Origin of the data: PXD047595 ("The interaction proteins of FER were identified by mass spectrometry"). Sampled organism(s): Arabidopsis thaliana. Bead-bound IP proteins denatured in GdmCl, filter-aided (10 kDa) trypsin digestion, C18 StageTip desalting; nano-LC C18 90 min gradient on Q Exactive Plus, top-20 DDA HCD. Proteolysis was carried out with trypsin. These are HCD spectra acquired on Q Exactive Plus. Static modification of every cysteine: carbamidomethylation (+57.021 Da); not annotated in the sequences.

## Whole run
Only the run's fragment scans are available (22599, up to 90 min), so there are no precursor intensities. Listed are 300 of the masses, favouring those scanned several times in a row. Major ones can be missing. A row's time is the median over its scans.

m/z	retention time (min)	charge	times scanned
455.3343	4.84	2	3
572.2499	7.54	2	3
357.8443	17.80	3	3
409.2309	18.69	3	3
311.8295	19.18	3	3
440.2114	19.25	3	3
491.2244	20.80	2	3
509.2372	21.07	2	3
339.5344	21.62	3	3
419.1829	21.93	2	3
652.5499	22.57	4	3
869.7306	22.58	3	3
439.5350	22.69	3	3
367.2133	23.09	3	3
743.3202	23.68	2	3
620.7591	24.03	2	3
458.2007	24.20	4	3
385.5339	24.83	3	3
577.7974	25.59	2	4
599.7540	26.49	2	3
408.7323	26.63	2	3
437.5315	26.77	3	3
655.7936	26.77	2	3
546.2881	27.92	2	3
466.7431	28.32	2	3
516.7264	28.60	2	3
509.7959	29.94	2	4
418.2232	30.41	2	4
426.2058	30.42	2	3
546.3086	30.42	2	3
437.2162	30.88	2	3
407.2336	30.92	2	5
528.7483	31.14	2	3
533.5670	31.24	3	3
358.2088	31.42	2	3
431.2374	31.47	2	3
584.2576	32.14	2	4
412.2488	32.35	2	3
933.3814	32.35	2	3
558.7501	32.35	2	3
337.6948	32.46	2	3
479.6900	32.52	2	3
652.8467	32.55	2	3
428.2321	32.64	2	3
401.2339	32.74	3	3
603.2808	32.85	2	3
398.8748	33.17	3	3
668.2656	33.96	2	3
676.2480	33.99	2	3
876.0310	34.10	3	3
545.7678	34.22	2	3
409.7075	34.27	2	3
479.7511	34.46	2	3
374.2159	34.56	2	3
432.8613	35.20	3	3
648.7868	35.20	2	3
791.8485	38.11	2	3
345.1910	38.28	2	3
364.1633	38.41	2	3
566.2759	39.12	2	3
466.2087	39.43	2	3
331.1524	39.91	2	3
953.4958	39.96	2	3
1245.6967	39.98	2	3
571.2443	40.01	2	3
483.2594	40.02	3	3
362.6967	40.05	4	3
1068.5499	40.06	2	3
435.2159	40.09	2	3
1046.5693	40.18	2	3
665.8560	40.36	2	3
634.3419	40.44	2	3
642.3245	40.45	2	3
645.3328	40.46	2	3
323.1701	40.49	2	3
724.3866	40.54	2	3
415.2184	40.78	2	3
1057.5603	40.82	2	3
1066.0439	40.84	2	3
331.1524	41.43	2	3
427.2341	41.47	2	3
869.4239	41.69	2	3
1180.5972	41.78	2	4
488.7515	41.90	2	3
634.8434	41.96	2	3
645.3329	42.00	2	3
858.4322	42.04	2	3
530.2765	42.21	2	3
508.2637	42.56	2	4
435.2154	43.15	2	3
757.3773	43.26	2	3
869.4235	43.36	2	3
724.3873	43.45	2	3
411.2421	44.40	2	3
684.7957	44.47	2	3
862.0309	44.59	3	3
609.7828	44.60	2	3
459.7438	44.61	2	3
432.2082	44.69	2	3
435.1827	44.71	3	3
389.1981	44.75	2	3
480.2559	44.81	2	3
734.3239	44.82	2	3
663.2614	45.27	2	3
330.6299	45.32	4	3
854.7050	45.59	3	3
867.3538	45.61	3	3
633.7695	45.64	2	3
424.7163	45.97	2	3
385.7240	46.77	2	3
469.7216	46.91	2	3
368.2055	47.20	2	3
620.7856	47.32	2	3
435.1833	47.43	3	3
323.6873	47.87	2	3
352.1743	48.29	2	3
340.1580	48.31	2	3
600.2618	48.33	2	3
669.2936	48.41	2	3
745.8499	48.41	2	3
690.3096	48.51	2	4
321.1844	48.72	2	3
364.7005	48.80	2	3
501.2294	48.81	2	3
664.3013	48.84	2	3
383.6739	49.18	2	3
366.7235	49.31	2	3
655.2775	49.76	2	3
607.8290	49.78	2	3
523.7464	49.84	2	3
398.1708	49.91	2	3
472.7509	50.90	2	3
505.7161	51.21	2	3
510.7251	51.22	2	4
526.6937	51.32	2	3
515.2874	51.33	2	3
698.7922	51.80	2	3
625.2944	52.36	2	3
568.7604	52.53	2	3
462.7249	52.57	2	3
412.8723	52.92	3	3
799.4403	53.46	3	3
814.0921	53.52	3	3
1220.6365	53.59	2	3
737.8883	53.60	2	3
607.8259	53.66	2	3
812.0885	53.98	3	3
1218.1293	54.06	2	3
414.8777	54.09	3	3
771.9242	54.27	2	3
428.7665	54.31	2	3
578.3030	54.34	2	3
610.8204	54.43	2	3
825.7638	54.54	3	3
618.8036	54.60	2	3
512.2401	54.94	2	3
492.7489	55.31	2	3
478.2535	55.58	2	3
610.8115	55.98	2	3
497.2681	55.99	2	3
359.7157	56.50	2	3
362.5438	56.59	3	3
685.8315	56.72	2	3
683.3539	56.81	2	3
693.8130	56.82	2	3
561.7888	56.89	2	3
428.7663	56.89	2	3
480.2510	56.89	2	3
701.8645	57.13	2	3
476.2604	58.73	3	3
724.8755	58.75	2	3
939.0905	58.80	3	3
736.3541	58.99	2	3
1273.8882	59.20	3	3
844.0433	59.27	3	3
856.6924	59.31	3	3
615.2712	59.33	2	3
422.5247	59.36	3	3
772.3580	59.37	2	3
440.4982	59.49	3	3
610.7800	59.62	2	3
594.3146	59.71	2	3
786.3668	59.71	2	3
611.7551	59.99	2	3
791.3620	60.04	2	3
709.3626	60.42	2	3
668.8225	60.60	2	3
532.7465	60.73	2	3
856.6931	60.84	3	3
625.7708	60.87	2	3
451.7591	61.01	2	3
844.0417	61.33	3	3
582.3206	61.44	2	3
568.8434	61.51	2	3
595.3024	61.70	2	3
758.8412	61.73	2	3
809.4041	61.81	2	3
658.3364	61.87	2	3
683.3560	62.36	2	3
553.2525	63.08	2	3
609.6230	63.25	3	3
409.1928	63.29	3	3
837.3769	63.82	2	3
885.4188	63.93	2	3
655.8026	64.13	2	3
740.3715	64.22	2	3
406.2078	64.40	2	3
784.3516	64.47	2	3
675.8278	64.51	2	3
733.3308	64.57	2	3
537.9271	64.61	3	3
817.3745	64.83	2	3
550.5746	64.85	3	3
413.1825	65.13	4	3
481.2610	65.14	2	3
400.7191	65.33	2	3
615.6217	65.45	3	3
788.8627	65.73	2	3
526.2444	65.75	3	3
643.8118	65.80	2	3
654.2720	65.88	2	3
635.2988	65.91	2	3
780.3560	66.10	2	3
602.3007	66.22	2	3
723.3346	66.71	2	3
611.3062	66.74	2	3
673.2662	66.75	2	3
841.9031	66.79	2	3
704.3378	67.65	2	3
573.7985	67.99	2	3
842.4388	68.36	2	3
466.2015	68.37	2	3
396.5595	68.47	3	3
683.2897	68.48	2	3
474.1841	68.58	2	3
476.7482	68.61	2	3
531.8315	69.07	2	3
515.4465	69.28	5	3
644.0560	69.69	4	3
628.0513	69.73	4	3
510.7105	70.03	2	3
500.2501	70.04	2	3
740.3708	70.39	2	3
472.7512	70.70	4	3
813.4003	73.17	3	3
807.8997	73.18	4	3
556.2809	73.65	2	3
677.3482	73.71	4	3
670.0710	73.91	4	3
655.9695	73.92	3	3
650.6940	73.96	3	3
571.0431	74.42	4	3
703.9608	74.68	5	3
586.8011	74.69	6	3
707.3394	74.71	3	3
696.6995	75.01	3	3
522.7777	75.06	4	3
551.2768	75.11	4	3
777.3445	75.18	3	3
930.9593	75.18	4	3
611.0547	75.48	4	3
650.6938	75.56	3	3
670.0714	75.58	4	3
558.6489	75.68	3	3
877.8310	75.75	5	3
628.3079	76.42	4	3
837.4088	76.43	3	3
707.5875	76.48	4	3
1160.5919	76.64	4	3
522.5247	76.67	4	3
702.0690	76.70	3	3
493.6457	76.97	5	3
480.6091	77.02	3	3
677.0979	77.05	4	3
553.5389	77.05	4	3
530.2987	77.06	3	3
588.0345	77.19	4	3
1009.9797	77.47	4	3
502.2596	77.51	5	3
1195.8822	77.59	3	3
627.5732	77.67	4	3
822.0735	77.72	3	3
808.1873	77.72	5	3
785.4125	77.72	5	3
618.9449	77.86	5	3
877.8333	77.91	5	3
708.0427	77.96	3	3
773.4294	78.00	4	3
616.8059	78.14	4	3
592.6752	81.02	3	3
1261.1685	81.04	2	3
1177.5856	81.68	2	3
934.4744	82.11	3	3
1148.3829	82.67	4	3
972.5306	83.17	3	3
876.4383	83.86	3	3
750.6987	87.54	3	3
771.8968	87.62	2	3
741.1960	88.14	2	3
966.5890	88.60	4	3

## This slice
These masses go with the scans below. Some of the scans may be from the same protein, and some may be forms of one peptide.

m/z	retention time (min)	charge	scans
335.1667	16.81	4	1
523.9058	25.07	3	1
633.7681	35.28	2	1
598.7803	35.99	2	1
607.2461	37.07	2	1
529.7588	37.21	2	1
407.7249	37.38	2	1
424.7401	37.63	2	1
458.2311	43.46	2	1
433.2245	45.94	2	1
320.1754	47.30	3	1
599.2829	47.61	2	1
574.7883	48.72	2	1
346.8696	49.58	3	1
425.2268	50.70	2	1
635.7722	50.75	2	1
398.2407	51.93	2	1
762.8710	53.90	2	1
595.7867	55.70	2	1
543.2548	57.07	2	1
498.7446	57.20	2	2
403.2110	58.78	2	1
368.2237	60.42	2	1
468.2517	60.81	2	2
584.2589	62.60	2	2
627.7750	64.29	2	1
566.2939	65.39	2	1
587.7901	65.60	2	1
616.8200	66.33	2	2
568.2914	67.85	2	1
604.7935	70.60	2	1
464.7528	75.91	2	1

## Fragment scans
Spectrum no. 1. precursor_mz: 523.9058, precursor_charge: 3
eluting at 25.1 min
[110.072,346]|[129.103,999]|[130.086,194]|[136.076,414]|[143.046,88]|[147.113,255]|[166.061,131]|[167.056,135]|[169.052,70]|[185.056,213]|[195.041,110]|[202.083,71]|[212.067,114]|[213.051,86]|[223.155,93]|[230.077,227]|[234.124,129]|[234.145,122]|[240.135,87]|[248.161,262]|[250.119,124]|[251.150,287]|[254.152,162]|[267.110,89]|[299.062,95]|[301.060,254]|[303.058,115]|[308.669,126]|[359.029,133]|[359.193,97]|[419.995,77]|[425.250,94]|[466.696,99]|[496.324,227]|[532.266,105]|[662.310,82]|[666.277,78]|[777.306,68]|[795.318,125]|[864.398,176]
First choice: DNNYAKDDEKETK, good, 90%
Peak annotations: 129.103 y1-H2O+; 136.076 Y immonium; 248.161 y2+; 147.113 y1+; 230.077 b2+; 130.086 y1-NH3+; 864.398 y7+; 308.669 y5-H2O++; 212.067 b2-H2O+; 532.266 y9++; 359.193 y3-H2O+; 213.051 b2-NH3+; 662.310 y11-NH3++; 202.083 a2+

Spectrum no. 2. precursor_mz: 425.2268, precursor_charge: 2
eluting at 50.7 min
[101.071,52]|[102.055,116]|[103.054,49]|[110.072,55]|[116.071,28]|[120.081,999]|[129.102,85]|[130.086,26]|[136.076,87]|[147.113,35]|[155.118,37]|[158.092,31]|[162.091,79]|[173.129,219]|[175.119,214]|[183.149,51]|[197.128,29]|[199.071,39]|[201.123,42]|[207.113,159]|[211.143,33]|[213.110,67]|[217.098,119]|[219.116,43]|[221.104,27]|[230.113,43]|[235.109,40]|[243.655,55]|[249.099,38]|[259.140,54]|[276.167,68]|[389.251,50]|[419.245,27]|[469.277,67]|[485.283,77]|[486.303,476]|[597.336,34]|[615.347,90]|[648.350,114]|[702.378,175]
First choice: FSEPLTR, firm, 99%
Peak annotations: 120.081 F immonium; 486.303 y4+; 175.119 y1+; 702.378 y6+; 207.113 a2+; 217.098 b2-H2O+; 102.055 E immonium; 615.347 y5+; 276.167 y2+; 469.277 y4-NH3+; 243.655 y4++; 259.140 y2-NH3+; 183.149 internal PL-CO; 389.251 y3+; 235.109 b2+; 597.336 y5-H2O+; 211.143 internal PL; 158.092 y1-NH3+

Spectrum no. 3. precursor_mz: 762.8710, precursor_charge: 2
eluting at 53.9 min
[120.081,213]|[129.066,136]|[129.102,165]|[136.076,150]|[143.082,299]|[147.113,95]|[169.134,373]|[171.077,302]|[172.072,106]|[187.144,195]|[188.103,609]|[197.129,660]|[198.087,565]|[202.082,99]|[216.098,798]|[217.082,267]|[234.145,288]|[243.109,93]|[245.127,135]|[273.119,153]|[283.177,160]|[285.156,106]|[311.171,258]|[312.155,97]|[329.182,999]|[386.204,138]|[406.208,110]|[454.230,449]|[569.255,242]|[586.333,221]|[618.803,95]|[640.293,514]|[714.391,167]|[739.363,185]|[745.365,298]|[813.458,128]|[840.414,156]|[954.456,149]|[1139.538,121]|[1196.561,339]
First choice: NTLGGGANTVADGYSK, firm, 99%
Peak annotations: 329.182 b3+; 216.098 b2+; 188.103 a2+; 198.087 b2-H2O+; 640.293 y6+; 454.230 y4+; 1196.561 y13+; 234.145 y2+; 311.171 b3-H2O+; 569.255 y5+; 739.363 y7+; 129.102 y1-H2O+; 840.414 y8+; 136.076 Y immonium; 954.456 y9+; 386.204 b4+; 129.066 internal GA; 1139.538 y12+; 285.156 internal LGGG; 172.072 internal GGG; 312.155 b3-NH3+; 147.113 y1+; 243.109 internal GAN

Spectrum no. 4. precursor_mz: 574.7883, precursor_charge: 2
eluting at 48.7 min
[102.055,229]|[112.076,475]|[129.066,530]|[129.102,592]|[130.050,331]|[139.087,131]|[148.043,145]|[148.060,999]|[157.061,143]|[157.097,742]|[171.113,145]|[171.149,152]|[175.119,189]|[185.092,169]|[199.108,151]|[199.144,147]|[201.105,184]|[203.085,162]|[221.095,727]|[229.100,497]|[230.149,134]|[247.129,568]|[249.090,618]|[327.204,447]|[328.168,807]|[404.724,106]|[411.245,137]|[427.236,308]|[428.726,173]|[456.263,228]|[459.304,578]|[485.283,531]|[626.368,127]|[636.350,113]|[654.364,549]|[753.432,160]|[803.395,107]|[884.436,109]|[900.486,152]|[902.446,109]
First choice: M[+15.9949]TPTKPMVVE, fair, 75%
Peak annotations: 148.060 y1+; 328.168 internal PMV; 221.095 a2+; 249.090 b2+; 247.129 y2+; 654.364 internal PTKPMV; 327.204 internal PTK; 130.050 y1-H2O+; 427.236 internal PMVV; 102.055 E immonium; 456.263 internal KPMV; 185.092 b2-CH4SO+; 900.486 y8+; 884.436 b8-H2O+; 902.446 b8+

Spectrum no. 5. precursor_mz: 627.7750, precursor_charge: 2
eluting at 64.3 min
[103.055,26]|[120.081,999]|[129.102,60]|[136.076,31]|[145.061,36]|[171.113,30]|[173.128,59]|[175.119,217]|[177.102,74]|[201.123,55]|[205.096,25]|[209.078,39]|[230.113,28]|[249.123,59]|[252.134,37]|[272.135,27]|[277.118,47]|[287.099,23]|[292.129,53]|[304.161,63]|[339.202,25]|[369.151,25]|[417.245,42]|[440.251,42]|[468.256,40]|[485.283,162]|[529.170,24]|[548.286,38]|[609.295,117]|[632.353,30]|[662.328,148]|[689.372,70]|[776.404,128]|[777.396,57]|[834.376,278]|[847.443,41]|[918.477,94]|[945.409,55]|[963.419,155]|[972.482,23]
First choice: SGFEGDNMIER, firm, 99%
Peak annotations: 120.081 F immonium; 834.376 y7+; 175.119 y1+; 963.419 y8+; 662.328 y5+; 177.102 internal GF-CO; 304.161 y2+; 249.123 internal FE-CO; 945.409 y8-H2O+; 292.129 b3+; 277.118 internal FE; 417.245 y3+; 548.286 y4+; 145.061 b2+; 205.096 internal GF; 287.099 internal GDN

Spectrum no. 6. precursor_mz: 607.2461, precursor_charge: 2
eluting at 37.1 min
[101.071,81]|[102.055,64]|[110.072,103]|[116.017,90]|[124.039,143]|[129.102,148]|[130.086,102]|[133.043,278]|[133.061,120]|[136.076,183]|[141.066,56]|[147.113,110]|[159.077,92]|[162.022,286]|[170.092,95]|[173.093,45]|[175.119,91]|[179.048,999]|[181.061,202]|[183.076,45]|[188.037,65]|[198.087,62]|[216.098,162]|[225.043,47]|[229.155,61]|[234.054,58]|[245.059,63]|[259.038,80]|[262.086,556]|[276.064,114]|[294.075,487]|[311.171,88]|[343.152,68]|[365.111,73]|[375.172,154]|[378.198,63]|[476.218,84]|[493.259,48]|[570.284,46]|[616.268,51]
First choice: NM[+15.9949]ITGTSQADC, firm, 99%
Peak annotations: 179.048 y1+; 262.086 b2+; 294.075 y2+; 133.043 C(cam) immonium; 216.098 internal SQ; 375.172 b3+; 276.064 y2-H2O+; 159.077 internal TG; 311.171 b3-CH4SO+; 476.218 b4+; 101.071 Q immonium; 365.111 y3+; 245.059 b2-NH3+; 198.087 b2-CH4SO+; 141.066 internal TG-H2O

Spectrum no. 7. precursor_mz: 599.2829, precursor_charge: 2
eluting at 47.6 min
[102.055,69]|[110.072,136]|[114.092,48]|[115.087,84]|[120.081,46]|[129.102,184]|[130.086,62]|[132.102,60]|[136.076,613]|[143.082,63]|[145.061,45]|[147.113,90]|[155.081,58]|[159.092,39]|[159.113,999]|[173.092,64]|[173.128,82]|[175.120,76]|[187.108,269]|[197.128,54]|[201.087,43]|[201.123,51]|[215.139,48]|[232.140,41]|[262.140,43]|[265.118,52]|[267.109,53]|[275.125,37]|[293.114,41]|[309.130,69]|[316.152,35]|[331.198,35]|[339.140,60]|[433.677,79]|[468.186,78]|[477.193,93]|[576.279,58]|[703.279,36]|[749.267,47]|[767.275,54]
First choice: SVEM[+15.9949]HHESLL, firm, 98%
Peak annotations: 159.113 a2+; 187.108 b2+; 110.072 H immonium; 477.193 b8++; 173.128 internal SL-CO; 433.677 b7++; 468.186 b8-H2O++; 102.055 E immonium; 132.102 y1+; 267.109 internal HE; 201.123 internal SL; 114.092 y1-H2O+; 275.125 internal HH; 316.152 b3+

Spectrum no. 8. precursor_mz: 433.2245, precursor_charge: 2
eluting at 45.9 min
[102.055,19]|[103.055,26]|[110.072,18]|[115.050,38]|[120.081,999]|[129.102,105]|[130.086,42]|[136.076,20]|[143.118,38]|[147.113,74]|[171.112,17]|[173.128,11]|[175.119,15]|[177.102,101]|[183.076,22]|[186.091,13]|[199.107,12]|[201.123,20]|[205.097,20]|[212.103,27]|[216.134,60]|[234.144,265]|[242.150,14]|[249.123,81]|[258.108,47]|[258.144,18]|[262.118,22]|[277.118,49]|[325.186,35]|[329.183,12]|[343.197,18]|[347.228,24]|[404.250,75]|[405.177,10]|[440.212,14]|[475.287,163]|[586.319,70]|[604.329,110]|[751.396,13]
First choice: GGFEAGISK, firm, 99%
Peak annotations: 120.081 F immonium; 234.144 y2+; 475.287 y5+; 604.329 y6+; 129.102 y1-H2O+; 177.102 internal GF-CO; 249.123 internal FE-CO; 404.250 y4+; 147.113 y1+; 586.319 y6-H2O+; 216.134 y2-H2O+; 277.118 internal FE; 258.108 internal EAG; 130.086 y1-NH3+; 143.118 internal GI-CO; 115.050 b2+; 347.228 y3+; 262.118 b3+; 205.097 internal GF; 201.123 internal IS; 102.055 E immonium; 258.144 internal GIS; 171.112 internal GI; 242.150 internal AGI; 751.396 y7+; 329.183 internal AGIS; 173.128 internal IS-CO; 405.177 internal GFEA

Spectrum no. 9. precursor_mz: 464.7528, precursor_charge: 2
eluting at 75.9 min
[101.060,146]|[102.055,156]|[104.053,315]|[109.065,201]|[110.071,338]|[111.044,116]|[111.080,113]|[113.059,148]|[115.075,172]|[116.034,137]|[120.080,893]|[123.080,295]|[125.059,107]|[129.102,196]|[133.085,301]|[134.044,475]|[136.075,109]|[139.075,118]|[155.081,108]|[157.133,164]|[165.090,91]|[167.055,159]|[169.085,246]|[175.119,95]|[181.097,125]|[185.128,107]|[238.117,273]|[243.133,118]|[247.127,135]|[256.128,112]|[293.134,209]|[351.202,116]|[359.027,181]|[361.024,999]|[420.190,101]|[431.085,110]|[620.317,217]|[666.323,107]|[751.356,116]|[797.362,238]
First choice: GPTLLEALD, firm, 98%
Peak annotations: 134.044 y1+; 238.117 b3-H2O+; 102.055 E immonium; 116.034 y1-H2O+; 247.127 y2+; 351.202 b4-H2O+; 256.128 b3+; 155.081 b2+

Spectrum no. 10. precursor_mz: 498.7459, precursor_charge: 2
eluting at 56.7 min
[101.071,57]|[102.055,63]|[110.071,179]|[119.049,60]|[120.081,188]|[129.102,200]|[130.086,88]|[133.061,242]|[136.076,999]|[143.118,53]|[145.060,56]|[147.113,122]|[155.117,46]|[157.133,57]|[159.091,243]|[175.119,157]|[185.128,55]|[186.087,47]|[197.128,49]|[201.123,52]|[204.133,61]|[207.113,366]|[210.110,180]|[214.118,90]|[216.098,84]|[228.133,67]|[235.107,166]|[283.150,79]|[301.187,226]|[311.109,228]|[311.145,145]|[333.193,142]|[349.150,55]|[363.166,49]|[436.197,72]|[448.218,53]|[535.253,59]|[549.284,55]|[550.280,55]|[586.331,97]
First choice: YAVQSDWK, good, 90%
Peak annotations: 136.076 Y immonium; 207.113 a2+; 159.091 W immonium; 129.102 y1-H2O+; 235.107 b2+; 333.193 y2+; 147.113 y1+; 130.086 y1-NH3+; 216.098 internal QS; 228.133 internal VQ; 535.253 y4+; 101.071 Q immonium; 448.218 y3+

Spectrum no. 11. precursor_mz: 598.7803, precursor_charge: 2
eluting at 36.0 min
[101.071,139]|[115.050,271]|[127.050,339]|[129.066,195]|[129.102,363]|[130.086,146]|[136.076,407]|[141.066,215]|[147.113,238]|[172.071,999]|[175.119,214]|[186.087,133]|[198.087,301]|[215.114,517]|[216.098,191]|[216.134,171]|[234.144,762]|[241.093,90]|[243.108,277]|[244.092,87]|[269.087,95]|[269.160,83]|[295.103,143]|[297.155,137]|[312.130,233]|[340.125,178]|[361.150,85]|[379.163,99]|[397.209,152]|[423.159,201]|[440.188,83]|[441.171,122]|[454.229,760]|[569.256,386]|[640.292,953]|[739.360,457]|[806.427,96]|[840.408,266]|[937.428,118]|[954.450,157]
Against scan 3, this peptide measures about 328.18 Da lighter. Shared peaks include that scan's y1+, y2+, y4+, y5+, y6+, y7+, y8+ and y9+.
First choice: GGGANTVADGYSK, firm, 99%
Peak annotations: 172.071 b3+; 640.292 y6+; 234.144 y2+; 454.229 y4+; 215.114 a4+; 739.360 y7+; 136.076 Y immonium; 569.256 y5+; 129.102 y1-H2O+; 198.087 internal NT-H2O; 243.108 b4+; 115.050 b2+; 840.408 y8+; 147.113 y1+; 129.066 internal GA; 216.098 internal NT; 340.125 b5-NH3+; 216.134 y2-H2O+; 954.450 y9+; 397.209 y3+; 130.086 y1-NH3+; 101.071 internal GA-CO; 186.087 internal AN; 441.171 b6-NH3+; 937.428 y9-NH3+; 244.092 internal ADG; 440.188 b6-H2O+

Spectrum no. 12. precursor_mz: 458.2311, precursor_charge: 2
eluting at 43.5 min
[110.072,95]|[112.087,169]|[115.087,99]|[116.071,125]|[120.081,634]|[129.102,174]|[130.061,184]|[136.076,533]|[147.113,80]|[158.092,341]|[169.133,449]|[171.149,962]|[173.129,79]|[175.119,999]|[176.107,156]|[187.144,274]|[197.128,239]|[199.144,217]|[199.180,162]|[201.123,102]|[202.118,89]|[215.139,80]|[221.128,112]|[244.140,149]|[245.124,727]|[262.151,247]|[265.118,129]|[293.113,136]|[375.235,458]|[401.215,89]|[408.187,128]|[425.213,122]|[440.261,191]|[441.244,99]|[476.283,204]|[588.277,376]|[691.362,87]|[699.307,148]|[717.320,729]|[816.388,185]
First choice: VVEYYSR, firm, 99%
Peak annotations: 175.119 y1+; 171.149 a2+; 717.320 y5+; 245.124 y2-NH3+; 136.076 Y immonium; 588.277 y4+; 158.092 y1-NH3+; 262.151 y2+; 199.144 b2+; 816.388 y6+; 112.087 R-NH3 immonium; 244.140 y2-H2O+; 699.307 y5-H2O+; 293.113 internal EY; 265.118 internal EY-CO; 408.187 y3-NH3+; 425.213 y3+

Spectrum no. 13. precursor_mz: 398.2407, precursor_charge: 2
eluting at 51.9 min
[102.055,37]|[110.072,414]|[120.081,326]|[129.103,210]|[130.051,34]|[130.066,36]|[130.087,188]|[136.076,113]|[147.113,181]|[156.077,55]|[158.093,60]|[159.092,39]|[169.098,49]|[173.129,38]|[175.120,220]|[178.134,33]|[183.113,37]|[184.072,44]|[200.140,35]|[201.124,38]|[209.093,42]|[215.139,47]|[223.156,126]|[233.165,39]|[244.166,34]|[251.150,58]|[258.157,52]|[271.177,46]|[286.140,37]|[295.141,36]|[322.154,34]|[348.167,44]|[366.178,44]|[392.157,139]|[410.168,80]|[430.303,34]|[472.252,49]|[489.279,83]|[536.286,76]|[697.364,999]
First choice: LHDLVAK, tentative, 60%
Peak annotations: 110.072 H immonium; 129.103 y1-H2O+; 130.087 y1-NH3+; 147.113 y1+; 223.156 a2+; 251.150 b2+; 348.167 b3-H2O+; 366.178 b3+; 201.124 y2-NH3+; 200.140 y2-H2O+; 430.303 y4+

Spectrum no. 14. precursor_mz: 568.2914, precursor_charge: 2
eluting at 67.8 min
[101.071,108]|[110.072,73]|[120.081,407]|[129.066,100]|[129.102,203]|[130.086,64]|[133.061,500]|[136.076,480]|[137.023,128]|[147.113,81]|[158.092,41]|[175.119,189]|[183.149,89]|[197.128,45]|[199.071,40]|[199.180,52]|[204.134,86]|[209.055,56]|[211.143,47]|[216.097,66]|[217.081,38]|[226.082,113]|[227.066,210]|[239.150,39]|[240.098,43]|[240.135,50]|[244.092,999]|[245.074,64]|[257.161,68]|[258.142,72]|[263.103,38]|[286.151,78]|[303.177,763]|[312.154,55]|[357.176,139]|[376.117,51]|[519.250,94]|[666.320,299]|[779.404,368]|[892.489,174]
First choice: DQILFTDQR, firm, 99%
Peak annotations: 244.092 b2+; 303.177 y2+; 120.081 F immonium; 779.404 y6+; 666.320 y5+; 227.066 b2-NH3+; 175.119 y1+; 892.489 y7+; 357.176 b3+; 226.082 b2-H2O+; 101.071 Q immonium; 519.250 y4+; 286.151 y2-NH3+; 216.097 a2+; 158.092 y1-NH3+; 199.071 internal TD-H2O; 217.081 internal TD

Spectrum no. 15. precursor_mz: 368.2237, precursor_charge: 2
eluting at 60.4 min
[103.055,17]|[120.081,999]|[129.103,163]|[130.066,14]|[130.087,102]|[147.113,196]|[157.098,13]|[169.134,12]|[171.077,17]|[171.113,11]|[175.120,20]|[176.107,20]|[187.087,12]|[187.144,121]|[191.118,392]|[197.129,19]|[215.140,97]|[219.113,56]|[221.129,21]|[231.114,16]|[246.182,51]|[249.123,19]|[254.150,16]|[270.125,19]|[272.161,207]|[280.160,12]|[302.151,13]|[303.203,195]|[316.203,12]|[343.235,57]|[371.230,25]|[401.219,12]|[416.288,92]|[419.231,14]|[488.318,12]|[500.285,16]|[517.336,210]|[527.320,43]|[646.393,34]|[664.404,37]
First choice: AFTLGVK, firm, 99%
Peak annotations: 120.081 F immonium; 191.118 a2+; 517.336 y5+; 272.161 internal TLG; 147.113 y1+; 303.203 y3+; 129.103 y1-H2O+; 187.144 internal TL-CO; 130.087 y1-NH3+; 215.140 internal TL; 416.288 y4+; 219.113 b2+; 246.182 y2+; 664.404 y6+; 646.393 y6-H2O+; 371.230 internal TLGV; 221.129 internal FT-CO; 197.129 internal TL-H2O; 249.123 internal FT; 254.150 internal TLG-H2O; 231.114 internal FT-H2O; 419.231 internal FTLG; 157.098 internal GV; 302.151 b3-H2O+; 171.113 internal LG

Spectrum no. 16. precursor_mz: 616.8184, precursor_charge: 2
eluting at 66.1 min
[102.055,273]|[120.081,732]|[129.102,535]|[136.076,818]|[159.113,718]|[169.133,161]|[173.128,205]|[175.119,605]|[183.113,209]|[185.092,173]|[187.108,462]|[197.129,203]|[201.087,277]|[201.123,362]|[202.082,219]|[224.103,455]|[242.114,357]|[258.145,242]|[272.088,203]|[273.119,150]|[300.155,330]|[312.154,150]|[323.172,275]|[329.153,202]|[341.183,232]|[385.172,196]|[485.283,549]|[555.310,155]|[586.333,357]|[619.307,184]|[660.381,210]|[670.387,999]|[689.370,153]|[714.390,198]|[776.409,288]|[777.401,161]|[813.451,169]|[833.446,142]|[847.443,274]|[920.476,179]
First choice: TGGPSYPVELGR, fair, 80%
Peak annotations: 670.387 y6+; 136.076 Y immonium; 175.119 y1+; 224.103 internal GPS-H2O; 242.114 internal GPS; 300.155 internal ELG; 102.055 E immonium; 920.476 y8+; 833.446 y7+

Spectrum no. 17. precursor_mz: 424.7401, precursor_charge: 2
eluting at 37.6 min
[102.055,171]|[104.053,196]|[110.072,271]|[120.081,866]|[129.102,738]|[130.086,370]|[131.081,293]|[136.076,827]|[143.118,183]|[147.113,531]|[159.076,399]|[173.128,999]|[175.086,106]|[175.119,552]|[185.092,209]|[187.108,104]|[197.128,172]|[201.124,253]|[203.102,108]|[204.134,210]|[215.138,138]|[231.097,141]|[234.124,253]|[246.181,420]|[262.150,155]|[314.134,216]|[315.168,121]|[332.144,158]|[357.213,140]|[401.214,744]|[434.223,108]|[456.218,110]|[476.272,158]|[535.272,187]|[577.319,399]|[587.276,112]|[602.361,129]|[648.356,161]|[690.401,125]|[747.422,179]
First choice: TGLTTEVK, firm, 99%
Peak annotations: 129.102 y1-H2O+; 147.113 y1+; 246.181 y2+; 577.319 y5+; 159.076 b2+; 130.086 y1-NH3+; 131.081 a2+; 314.134 internal TTE-H2O; 747.422 y7+; 102.055 E immonium; 332.144 internal TTE; 476.272 y4+; 357.213 y3-H2O+; 690.401 y6+

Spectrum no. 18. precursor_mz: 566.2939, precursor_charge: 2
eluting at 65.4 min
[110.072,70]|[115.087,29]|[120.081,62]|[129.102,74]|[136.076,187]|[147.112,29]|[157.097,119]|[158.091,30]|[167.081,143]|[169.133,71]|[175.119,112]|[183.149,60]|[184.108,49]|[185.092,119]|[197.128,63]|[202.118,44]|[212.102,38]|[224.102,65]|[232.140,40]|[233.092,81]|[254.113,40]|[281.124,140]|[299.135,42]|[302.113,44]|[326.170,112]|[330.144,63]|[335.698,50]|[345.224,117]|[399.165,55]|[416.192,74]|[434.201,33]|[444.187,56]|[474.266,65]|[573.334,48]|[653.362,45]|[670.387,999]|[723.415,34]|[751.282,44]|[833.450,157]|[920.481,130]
First choice: GGPSYPVELGR, firm, 99%
Peak annotations: 670.387 y6+; 136.076 Y immonium; 833.450 y7+; 167.081 internal PS-H2O; 281.124 b4-H2O+; 920.481 y8+; 185.092 internal PS; 157.097 internal PS-CO; 345.224 y3+; 175.119 y1+; 326.170 internal PVE; 169.133 internal PV-CO; 474.266 y4+; 197.128 internal PV; 444.187 b5-H2O+; 335.698 y6++; 184.108 a3+; 573.334 y5+; 653.362 y6-NH3+; 299.135 b4+; 232.140 y2+; 212.102 b3+; 158.091 y1-NH3+

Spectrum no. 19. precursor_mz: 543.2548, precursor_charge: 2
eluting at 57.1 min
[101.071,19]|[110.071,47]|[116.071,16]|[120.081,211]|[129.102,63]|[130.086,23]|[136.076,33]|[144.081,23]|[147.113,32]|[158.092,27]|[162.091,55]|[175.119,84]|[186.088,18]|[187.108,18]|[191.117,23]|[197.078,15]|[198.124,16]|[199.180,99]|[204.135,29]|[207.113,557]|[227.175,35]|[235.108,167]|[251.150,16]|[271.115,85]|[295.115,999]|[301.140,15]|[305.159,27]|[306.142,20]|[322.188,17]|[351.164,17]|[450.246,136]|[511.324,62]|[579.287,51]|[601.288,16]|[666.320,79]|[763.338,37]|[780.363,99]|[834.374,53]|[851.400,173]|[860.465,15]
First choice: SFANSEGAFR, firm, 99%
Peak annotations: 207.113 a2+; 120.081 F immonium; 851.400 y8+; 235.108 b2+; 450.246 y4+; 780.363 y7+; 175.119 y1+; 666.320 y6+; 834.374 y8-NH3+; 579.287 y5+; 763.338 y7-NH3+; 158.092 y1-NH3+; 305.159 y2-NH3+; 306.142 b3+; 186.088 internal AN; 322.188 y2+

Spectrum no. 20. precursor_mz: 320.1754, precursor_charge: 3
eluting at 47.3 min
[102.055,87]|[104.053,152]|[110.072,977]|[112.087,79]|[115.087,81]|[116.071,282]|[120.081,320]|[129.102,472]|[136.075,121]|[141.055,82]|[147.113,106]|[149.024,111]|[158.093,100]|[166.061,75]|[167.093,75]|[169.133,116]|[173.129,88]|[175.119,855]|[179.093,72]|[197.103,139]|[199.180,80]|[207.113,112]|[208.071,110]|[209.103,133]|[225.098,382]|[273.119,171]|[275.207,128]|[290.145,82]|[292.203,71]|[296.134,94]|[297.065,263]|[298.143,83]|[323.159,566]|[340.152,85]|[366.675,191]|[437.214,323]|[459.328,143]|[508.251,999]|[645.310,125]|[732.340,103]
First choice: ILSHAFDR, firm, 99%
Peak annotations: 508.251 y4+; 110.072 H immonium; 175.119 y1+; 323.159 y5++; 225.098 internal SH; 437.214 y3+; 120.081 F immonium; 366.675 y6++; 273.119 y2-NH3+; 197.103 internal SH-CO; 209.103 internal HA; 645.310 y5+; 732.340 y6+; 158.093 y1-NH3+; 296.134 internal SHA; 290.145 y2+; 199.180 a2+; 112.087 R-NH3 immonium

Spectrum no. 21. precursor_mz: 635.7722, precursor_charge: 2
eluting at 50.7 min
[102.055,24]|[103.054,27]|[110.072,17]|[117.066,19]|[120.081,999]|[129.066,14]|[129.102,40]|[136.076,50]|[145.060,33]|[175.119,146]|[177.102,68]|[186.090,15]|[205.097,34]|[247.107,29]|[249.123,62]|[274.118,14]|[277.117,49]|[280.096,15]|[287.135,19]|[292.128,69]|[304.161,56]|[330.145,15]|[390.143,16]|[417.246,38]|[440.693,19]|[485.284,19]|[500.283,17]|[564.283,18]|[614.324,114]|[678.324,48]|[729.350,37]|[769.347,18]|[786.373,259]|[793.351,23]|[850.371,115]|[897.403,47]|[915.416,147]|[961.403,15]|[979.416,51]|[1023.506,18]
Compared with scan 5, the neutral mass is about 15.99 Da heavier. Shared peaks include scan 5's b2+, b3+, y1+, y2+ and y3+. Moved by the same mass: that scan's y4+ to 564.283, y5+ to 678.324, y7+ to 850.371, y8+ to 979.416.
First choice: SGFEGDNM[+15.9949]IER, firm, 99%
Peak annotations: 120.081 F immonium; 786.373 y7-CH4SO+; 915.416 y8-CH4SO+; 175.119 y1+; 850.371 y7+; 614.324 y5-CH4SO+; 292.128 b3+; 177.102 internal GF-CO; 249.123 internal FE-CO; 304.161 y2+; 979.416 y8+; 277.117 internal FE; 678.324 y5+; 417.246 y3+; 729.350 y6-CH4SO+; 205.097 internal GF; 145.060 b2+; 102.055 E immonium; 793.351 y6+; 287.135 y2-NH3+; 117.066 a2+; 564.283 y4+; 500.283 y4-CH4SO+; 961.403 y8-H2O+; 274.118 b3-H2O+

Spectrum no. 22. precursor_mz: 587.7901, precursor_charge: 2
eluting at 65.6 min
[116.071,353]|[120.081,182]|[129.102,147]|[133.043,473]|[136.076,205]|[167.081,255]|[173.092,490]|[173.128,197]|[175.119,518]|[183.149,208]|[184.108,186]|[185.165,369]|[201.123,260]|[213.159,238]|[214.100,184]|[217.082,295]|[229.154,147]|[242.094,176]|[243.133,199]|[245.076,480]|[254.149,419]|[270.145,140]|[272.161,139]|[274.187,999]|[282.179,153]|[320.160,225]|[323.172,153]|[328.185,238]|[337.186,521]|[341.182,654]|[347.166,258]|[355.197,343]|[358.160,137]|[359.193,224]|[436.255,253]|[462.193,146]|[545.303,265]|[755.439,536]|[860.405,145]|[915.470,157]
First choice: QMCPIGVDVR, firm, 99%
Peak annotations: 274.187 y2+; 755.439 y7+; 175.119 y1+; 133.043 C(cam) immonium; 545.303 y5+; 242.094 b2-H2O+; 915.470 y8+

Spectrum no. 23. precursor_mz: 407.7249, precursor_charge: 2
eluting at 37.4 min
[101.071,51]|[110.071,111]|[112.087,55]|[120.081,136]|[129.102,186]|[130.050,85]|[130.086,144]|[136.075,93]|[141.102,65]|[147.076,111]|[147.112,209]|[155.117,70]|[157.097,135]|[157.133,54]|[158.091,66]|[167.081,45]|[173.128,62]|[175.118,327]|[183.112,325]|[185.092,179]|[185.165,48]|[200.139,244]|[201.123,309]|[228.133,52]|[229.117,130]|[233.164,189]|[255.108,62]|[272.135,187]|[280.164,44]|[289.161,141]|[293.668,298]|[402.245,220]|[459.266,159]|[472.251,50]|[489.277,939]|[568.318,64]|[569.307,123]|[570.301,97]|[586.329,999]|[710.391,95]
First choice: IDPSINR, good, 90%
Peak annotations: 586.329 y5+; 489.277 y4+; 175.118 y1+; 201.123 a2+; 293.668 y5++; 200.139 internal IN-CO; 402.245 y3+; 272.135 y2-NH3+; 185.092 internal PS; 289.161 y2+; 157.097 internal PS-CO; 229.117 b2+; 569.307 y5-NH3+; 158.091 y1-NH3+; 568.318 y5-H2O+; 112.087 R-NH3 immonium; 228.133 internal IN; 472.251 y4-NH3+; 167.081 internal PS-H2O

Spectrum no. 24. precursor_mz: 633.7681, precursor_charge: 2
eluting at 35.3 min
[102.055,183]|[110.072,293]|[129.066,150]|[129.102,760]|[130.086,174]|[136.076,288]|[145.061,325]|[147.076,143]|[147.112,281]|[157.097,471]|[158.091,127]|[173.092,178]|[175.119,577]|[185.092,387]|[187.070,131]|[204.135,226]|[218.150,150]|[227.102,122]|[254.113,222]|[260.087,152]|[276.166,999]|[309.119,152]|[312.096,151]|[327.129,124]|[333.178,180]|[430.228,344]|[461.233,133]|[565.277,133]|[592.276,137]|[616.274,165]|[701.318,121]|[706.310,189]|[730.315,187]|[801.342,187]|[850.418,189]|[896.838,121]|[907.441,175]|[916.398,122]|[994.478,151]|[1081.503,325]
First choice: SGDSDVNMQDAK, firm, 99%
Peak annotations: 129.102 y1-H2O+; 145.061 b2+; 147.112 y1+; 706.310 y6+; 333.178 y3+; 130.086 y1-NH3+; 260.087 b3+; 218.150 y2+; 592.276 y5+; 461.233 y4+

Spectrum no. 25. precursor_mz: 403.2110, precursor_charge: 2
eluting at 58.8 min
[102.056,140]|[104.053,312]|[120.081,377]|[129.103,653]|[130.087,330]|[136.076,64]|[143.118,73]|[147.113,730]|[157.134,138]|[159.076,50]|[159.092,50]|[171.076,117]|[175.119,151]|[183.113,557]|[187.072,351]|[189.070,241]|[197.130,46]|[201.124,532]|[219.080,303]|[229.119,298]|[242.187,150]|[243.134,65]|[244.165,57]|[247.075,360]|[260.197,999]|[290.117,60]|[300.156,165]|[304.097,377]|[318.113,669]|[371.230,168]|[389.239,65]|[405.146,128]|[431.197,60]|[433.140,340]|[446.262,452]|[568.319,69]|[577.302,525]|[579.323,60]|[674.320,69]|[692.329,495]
First choice: LDMGELK, firm, 99%
Peak annotations: 260.197 y2+; 147.113 y1+; 318.113 internal MGE; 129.103 y1-H2O+; 201.124 a2+; 577.302 y5+; 692.329 y6+; 446.262 y4+; 304.097 internal DMG; 247.075 internal DM; 187.072 internal GE; 433.140 internal DMGE; 130.087 y1-NH3+; 104.053 M immonium; 219.080 internal DM-CO; 229.119 b2+; 189.070 internal MG; 371.230 y3-H2O+; 300.156 internal GEL; 242.187 y2-H2O+; 102.056 E immonium; 674.320 y6-H2O+; 243.134 internal EL; 389.239 y3+; 431.197 internal MGEL; 159.076 internal GE-CO

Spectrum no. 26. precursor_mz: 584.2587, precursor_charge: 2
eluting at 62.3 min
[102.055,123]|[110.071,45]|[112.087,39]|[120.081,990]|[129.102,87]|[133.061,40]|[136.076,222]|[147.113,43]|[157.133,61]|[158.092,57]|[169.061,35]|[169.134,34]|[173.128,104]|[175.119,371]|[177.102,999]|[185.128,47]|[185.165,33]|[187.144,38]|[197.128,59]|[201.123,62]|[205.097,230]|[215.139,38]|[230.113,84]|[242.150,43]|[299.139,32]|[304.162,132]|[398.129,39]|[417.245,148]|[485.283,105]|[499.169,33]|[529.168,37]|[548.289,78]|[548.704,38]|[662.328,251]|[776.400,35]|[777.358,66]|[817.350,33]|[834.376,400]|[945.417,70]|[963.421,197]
Against scan 5, the neutral mass is about 87.03 Da lighter. Recurring here: scan 5's y1+, y2+, y3+, y4+, y5+, y7+ and y8+. Moved by the same mass: that scan's b3+ to 205.097 (b2+ here).
First choice: GFEGDNMIER, firm, 99%
Peak annotations: 177.102 a2+; 120.081 F immonium; 834.376 y7+; 175.119 y1+; 662.328 y5+; 205.097 b2+; 963.421 y8+; 417.245 y3+; 304.162 y2+; 102.055 E immonium; 548.289 y4+; 945.417 y8-H2O+; 777.358 y6+; 158.092 y1-NH3+; 112.087 R-NH3 immonium; 817.350 y7-NH3+

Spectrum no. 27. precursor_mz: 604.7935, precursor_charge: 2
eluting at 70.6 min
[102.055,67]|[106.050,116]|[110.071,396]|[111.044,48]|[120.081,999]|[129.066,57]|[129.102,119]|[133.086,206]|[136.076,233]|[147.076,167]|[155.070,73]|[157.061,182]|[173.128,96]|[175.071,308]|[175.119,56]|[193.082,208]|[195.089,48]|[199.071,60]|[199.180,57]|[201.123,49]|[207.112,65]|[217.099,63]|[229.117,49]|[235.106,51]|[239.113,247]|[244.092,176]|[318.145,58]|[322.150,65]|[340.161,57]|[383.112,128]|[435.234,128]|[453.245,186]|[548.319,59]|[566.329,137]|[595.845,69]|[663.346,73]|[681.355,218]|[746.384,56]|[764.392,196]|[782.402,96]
First choice: HTTIIDTFSSS, firm, 99%
Peak annotations: 120.081 F immonium; 110.071 H immonium; 175.071 y2-H2O+; 239.113 b2+; 681.355 b6+; 193.082 y2+; 764.392 b7-H2O+; 453.245 b4+; 566.329 b5+; 435.234 b4-H2O+; 106.050 y1+; 782.402 b7+; 663.346 b6-H2O+; 207.112 internal FS-CO; 322.150 b3-H2O+; 217.099 internal FS-H2O; 548.319 b5-H2O+; 340.161 b3+; 235.106 internal FS; 229.117 internal ID; 201.123 internal ID-CO

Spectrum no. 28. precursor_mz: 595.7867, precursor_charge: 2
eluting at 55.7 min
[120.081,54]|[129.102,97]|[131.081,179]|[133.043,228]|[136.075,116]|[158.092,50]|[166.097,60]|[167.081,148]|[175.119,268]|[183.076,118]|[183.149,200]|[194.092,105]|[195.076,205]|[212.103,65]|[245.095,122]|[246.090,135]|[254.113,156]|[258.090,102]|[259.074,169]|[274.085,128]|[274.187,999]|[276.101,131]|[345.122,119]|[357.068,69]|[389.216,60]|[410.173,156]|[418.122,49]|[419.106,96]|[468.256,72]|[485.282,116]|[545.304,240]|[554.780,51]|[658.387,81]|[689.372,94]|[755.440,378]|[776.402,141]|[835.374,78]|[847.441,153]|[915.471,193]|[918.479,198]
Relative to scan 22, the neutral mass is about 15.99 Da heavier. The peaks in common include that scan's y1+, y2+, y5+, y7+ and y8+.
First choice: QM[+15.9949]CPIGVDVR, firm, 99%
Peak annotations: 274.187 y2+; 755.440 y7+; 175.119 y1+; 545.304 y5+; 133.043 C(cam) immonium; 915.471 y8+; 259.074 b2-NH3+; 276.101 b2+; 258.090 b2-H2O+; 419.106 b3-NH3+; 658.387 y6+; 212.103 b2-CH4SO+; 389.216 y3+; 158.092 y1-NH3+; 418.122 b3-H2O+

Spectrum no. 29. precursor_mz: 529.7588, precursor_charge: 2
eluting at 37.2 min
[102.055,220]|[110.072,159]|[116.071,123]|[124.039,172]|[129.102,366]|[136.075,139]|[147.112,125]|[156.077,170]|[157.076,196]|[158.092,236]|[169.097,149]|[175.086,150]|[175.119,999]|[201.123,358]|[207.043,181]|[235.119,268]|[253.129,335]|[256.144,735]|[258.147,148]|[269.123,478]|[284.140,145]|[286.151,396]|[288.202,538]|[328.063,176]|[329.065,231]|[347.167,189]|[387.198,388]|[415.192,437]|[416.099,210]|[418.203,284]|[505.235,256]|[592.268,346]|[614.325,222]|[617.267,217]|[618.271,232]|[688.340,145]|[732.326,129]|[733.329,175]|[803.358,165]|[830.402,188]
First choice: VETDNPDLR, firm, 98%
Peak annotations: 175.119 y1+; 288.202 y2+; 201.123 a2+; 158.092 y1-NH3+; 614.325 y5+; 102.055 E immonium; 830.402 y7+

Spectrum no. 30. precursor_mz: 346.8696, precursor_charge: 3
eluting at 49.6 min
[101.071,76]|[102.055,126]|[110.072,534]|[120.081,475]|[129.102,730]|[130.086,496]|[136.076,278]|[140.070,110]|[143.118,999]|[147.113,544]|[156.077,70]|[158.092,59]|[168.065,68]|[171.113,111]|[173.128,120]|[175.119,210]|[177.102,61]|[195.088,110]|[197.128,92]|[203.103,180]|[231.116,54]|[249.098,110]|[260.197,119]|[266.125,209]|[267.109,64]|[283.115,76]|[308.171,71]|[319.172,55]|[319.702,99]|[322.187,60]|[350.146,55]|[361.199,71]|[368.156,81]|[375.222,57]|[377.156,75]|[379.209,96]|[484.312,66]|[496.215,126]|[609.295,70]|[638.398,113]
First choice: GLTEHQLLK, firm, 98%
Peak annotations: 143.118 a2+; 129.102 y1-H2O+; 147.113 y1+; 110.072 H immonium; 130.086 y1-NH3+; 266.125 internal HQ; 496.215 internal TEHQ; 102.055 E immonium; 260.197 y2+; 638.398 y5+; 171.113 b2+; 249.098 internal EH-H2O; 319.702 y5++; 379.209 internal HQL; 368.156 internal TEH; 101.071 Q immonium; 484.312 y4-NH3+; 267.109 internal EH; 375.222 y6-H2O++; 350.146 internal TEH-H2O

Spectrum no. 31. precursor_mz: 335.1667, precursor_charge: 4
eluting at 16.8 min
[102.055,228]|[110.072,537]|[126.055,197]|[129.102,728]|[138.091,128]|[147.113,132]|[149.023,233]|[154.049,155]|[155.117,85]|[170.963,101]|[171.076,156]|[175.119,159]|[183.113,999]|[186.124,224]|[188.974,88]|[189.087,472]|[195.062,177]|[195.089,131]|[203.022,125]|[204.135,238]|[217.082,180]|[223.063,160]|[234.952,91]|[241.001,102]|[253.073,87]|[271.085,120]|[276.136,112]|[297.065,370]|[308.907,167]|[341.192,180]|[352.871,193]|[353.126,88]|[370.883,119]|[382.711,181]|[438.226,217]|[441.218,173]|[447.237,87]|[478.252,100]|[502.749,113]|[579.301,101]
First choice: EVSEEGKTHHGK, firm, 99%
Peak annotations: 129.102 y1-H2O+; 110.072 H immonium; 204.135 y2+; 102.055 a1+; 186.124 y2-H2O+; 438.226 y8-H2O++; 382.711 y7++; 341.192 y3+; 147.113 y1+; 502.749 y9-H2O++; 579.301 y5+; 478.252 y4+; 447.237 y8++

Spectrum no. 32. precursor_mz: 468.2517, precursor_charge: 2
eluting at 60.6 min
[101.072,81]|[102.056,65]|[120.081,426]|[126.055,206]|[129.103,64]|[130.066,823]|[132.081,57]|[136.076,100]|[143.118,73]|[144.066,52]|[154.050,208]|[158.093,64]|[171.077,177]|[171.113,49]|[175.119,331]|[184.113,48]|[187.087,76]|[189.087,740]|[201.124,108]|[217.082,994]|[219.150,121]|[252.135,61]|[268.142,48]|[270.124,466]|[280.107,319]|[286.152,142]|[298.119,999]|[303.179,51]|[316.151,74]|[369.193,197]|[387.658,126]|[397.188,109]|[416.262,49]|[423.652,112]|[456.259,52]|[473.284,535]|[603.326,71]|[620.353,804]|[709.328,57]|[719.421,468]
First choice: SEVFGIQR, tentative, 50%; SEVFGLQR, tentative, 50%
Leucine and isoleucine cannot be told apart here.
Peak annotations (first sequence): 217.082 b2+; 620.353 y5+; 189.087 a2+; 473.284 y4+; 719.421 y6+; 120.081 F immonium; 175.119 y1+; 286.152 y2-NH3+; 101.072 Q immonium; 316.151 b3+; 143.118 internal GI-CO; 603.326 y5-NH3+; 102.056 E immonium; 158.093 y1-NH3+; 456.259 y4-NH3+; 303.179 y2+; 171.113 internal GI; 416.262 y3+

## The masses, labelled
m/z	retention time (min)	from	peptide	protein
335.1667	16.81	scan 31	EVSEEGKTHHGK	PIP2-7
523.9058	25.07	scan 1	DNNYAKDDEKETK	DEK3
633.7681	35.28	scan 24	SGDSDVNMQDAK	HSP70-15
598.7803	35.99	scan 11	GGGANTVADGYSK	PIP2-7
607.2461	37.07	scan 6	NM[+15.9949]ITGTSQADC	A1
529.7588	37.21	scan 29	VETDNPDLR	hypothetical protein (A0A7G2EYZ2) (or a close relative)
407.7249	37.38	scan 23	IDPSINR	PER45
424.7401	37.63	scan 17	TGLTTEVK	A1
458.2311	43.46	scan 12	VVEYYSR	rps4
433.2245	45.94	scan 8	GGFEAGISK	A1
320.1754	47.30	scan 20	ILSHAFDR	HSP70-15 (or a close relative)
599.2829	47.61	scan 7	SVEM[+15.9949]HHESLL	A1
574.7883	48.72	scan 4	M[+15.9949]TPTKPMVVE (uncertain)	A1, if the peptide is right
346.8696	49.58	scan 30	GLTEHQLLK	rps4
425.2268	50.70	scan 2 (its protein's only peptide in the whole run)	FSEPLTR	BIP1 (or a close relative) (rests on one peptide)
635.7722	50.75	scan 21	SGFEGDNM[+15.9949]IER	A1
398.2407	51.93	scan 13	LHDLVAK (uncertain)	-
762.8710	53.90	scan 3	NTLGGGANTVADGYSK	PIP2-7
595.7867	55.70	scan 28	QM[+15.9949]CPIGVDVR	PER45
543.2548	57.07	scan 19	SFANSEGAFR	PER45
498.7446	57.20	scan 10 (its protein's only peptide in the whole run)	YAVQSDWK	JKD (or a close relative) (rests on one peptide)
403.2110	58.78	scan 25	LDMGELK	PIP2-7
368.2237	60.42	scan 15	AFTLGVK	A1
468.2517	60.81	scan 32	SEVFGIQR (I or L uncertain)	LHCB4.1 (or a close relative)
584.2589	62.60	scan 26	GFEGDNMIER	A1
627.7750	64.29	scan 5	SGFEGDNMIER	A1
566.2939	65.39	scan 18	GGPSYPVELGR	PER45
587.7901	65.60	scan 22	QMCPIGVDVR	PER45
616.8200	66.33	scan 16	TGGPSYPVELGR (uncertain)	PER45, if the peptide is right
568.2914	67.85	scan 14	DQILFTDQR	PER45
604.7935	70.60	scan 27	HTTIIDTFSSS	LHCB4.1 (or a close relative)
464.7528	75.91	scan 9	GPTLLEALD	A1

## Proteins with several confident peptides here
- Scans 3, 11, 25 and 31: 4 peptides of Aquaporin PIP2-7 (PIP2-7, P93004). These scans cover residues 4-15, 26-32 and 145-160 of its 280 residues.
- Scans 5, 6, 7, 8, 9, 15, 17, 21 and 26: 8 peptides of Elongation factor 1-alpha 1 (A1, P0DH99). These scans cover residues 101-111, 121-129, 140-146, 194-204, 213-221 and 271-288 of its 449 residues. Scan 4 may belong here too.
- Scans 12 and 30: 2 peptides of Small ribosomal subunit protein uS4c (rps4, P56799). These scans cover residues 59-67 and 193-199 of its 201 residues.
- Scans 14, 18, 19, 22, 23 and 28: 5 peptides of Peroxidase 45 (PER45, Q96522). These scans cover residues 137-147, 216-222, 230-239, 270-278 and 285-294 of its 325 residues. Scan 16 may belong here too.
- Scans 20 and 24: 2 peptides of Heat shock 70 kDa protein 15 (HSP70-15, F4HQD4). These scans cover residues 220-227 and 533-544 of its 831 residues. 1 of the peptides could also come from a close relative.
- Scans 27 and 32: 2 peptides of Chlorophyll a-b binding protein CP29.1, chloroplastic (LHCB4.1, Q07473). These scans cover residues 128-135 and 280-290 of its 290 residues. Each could also come from a close relative.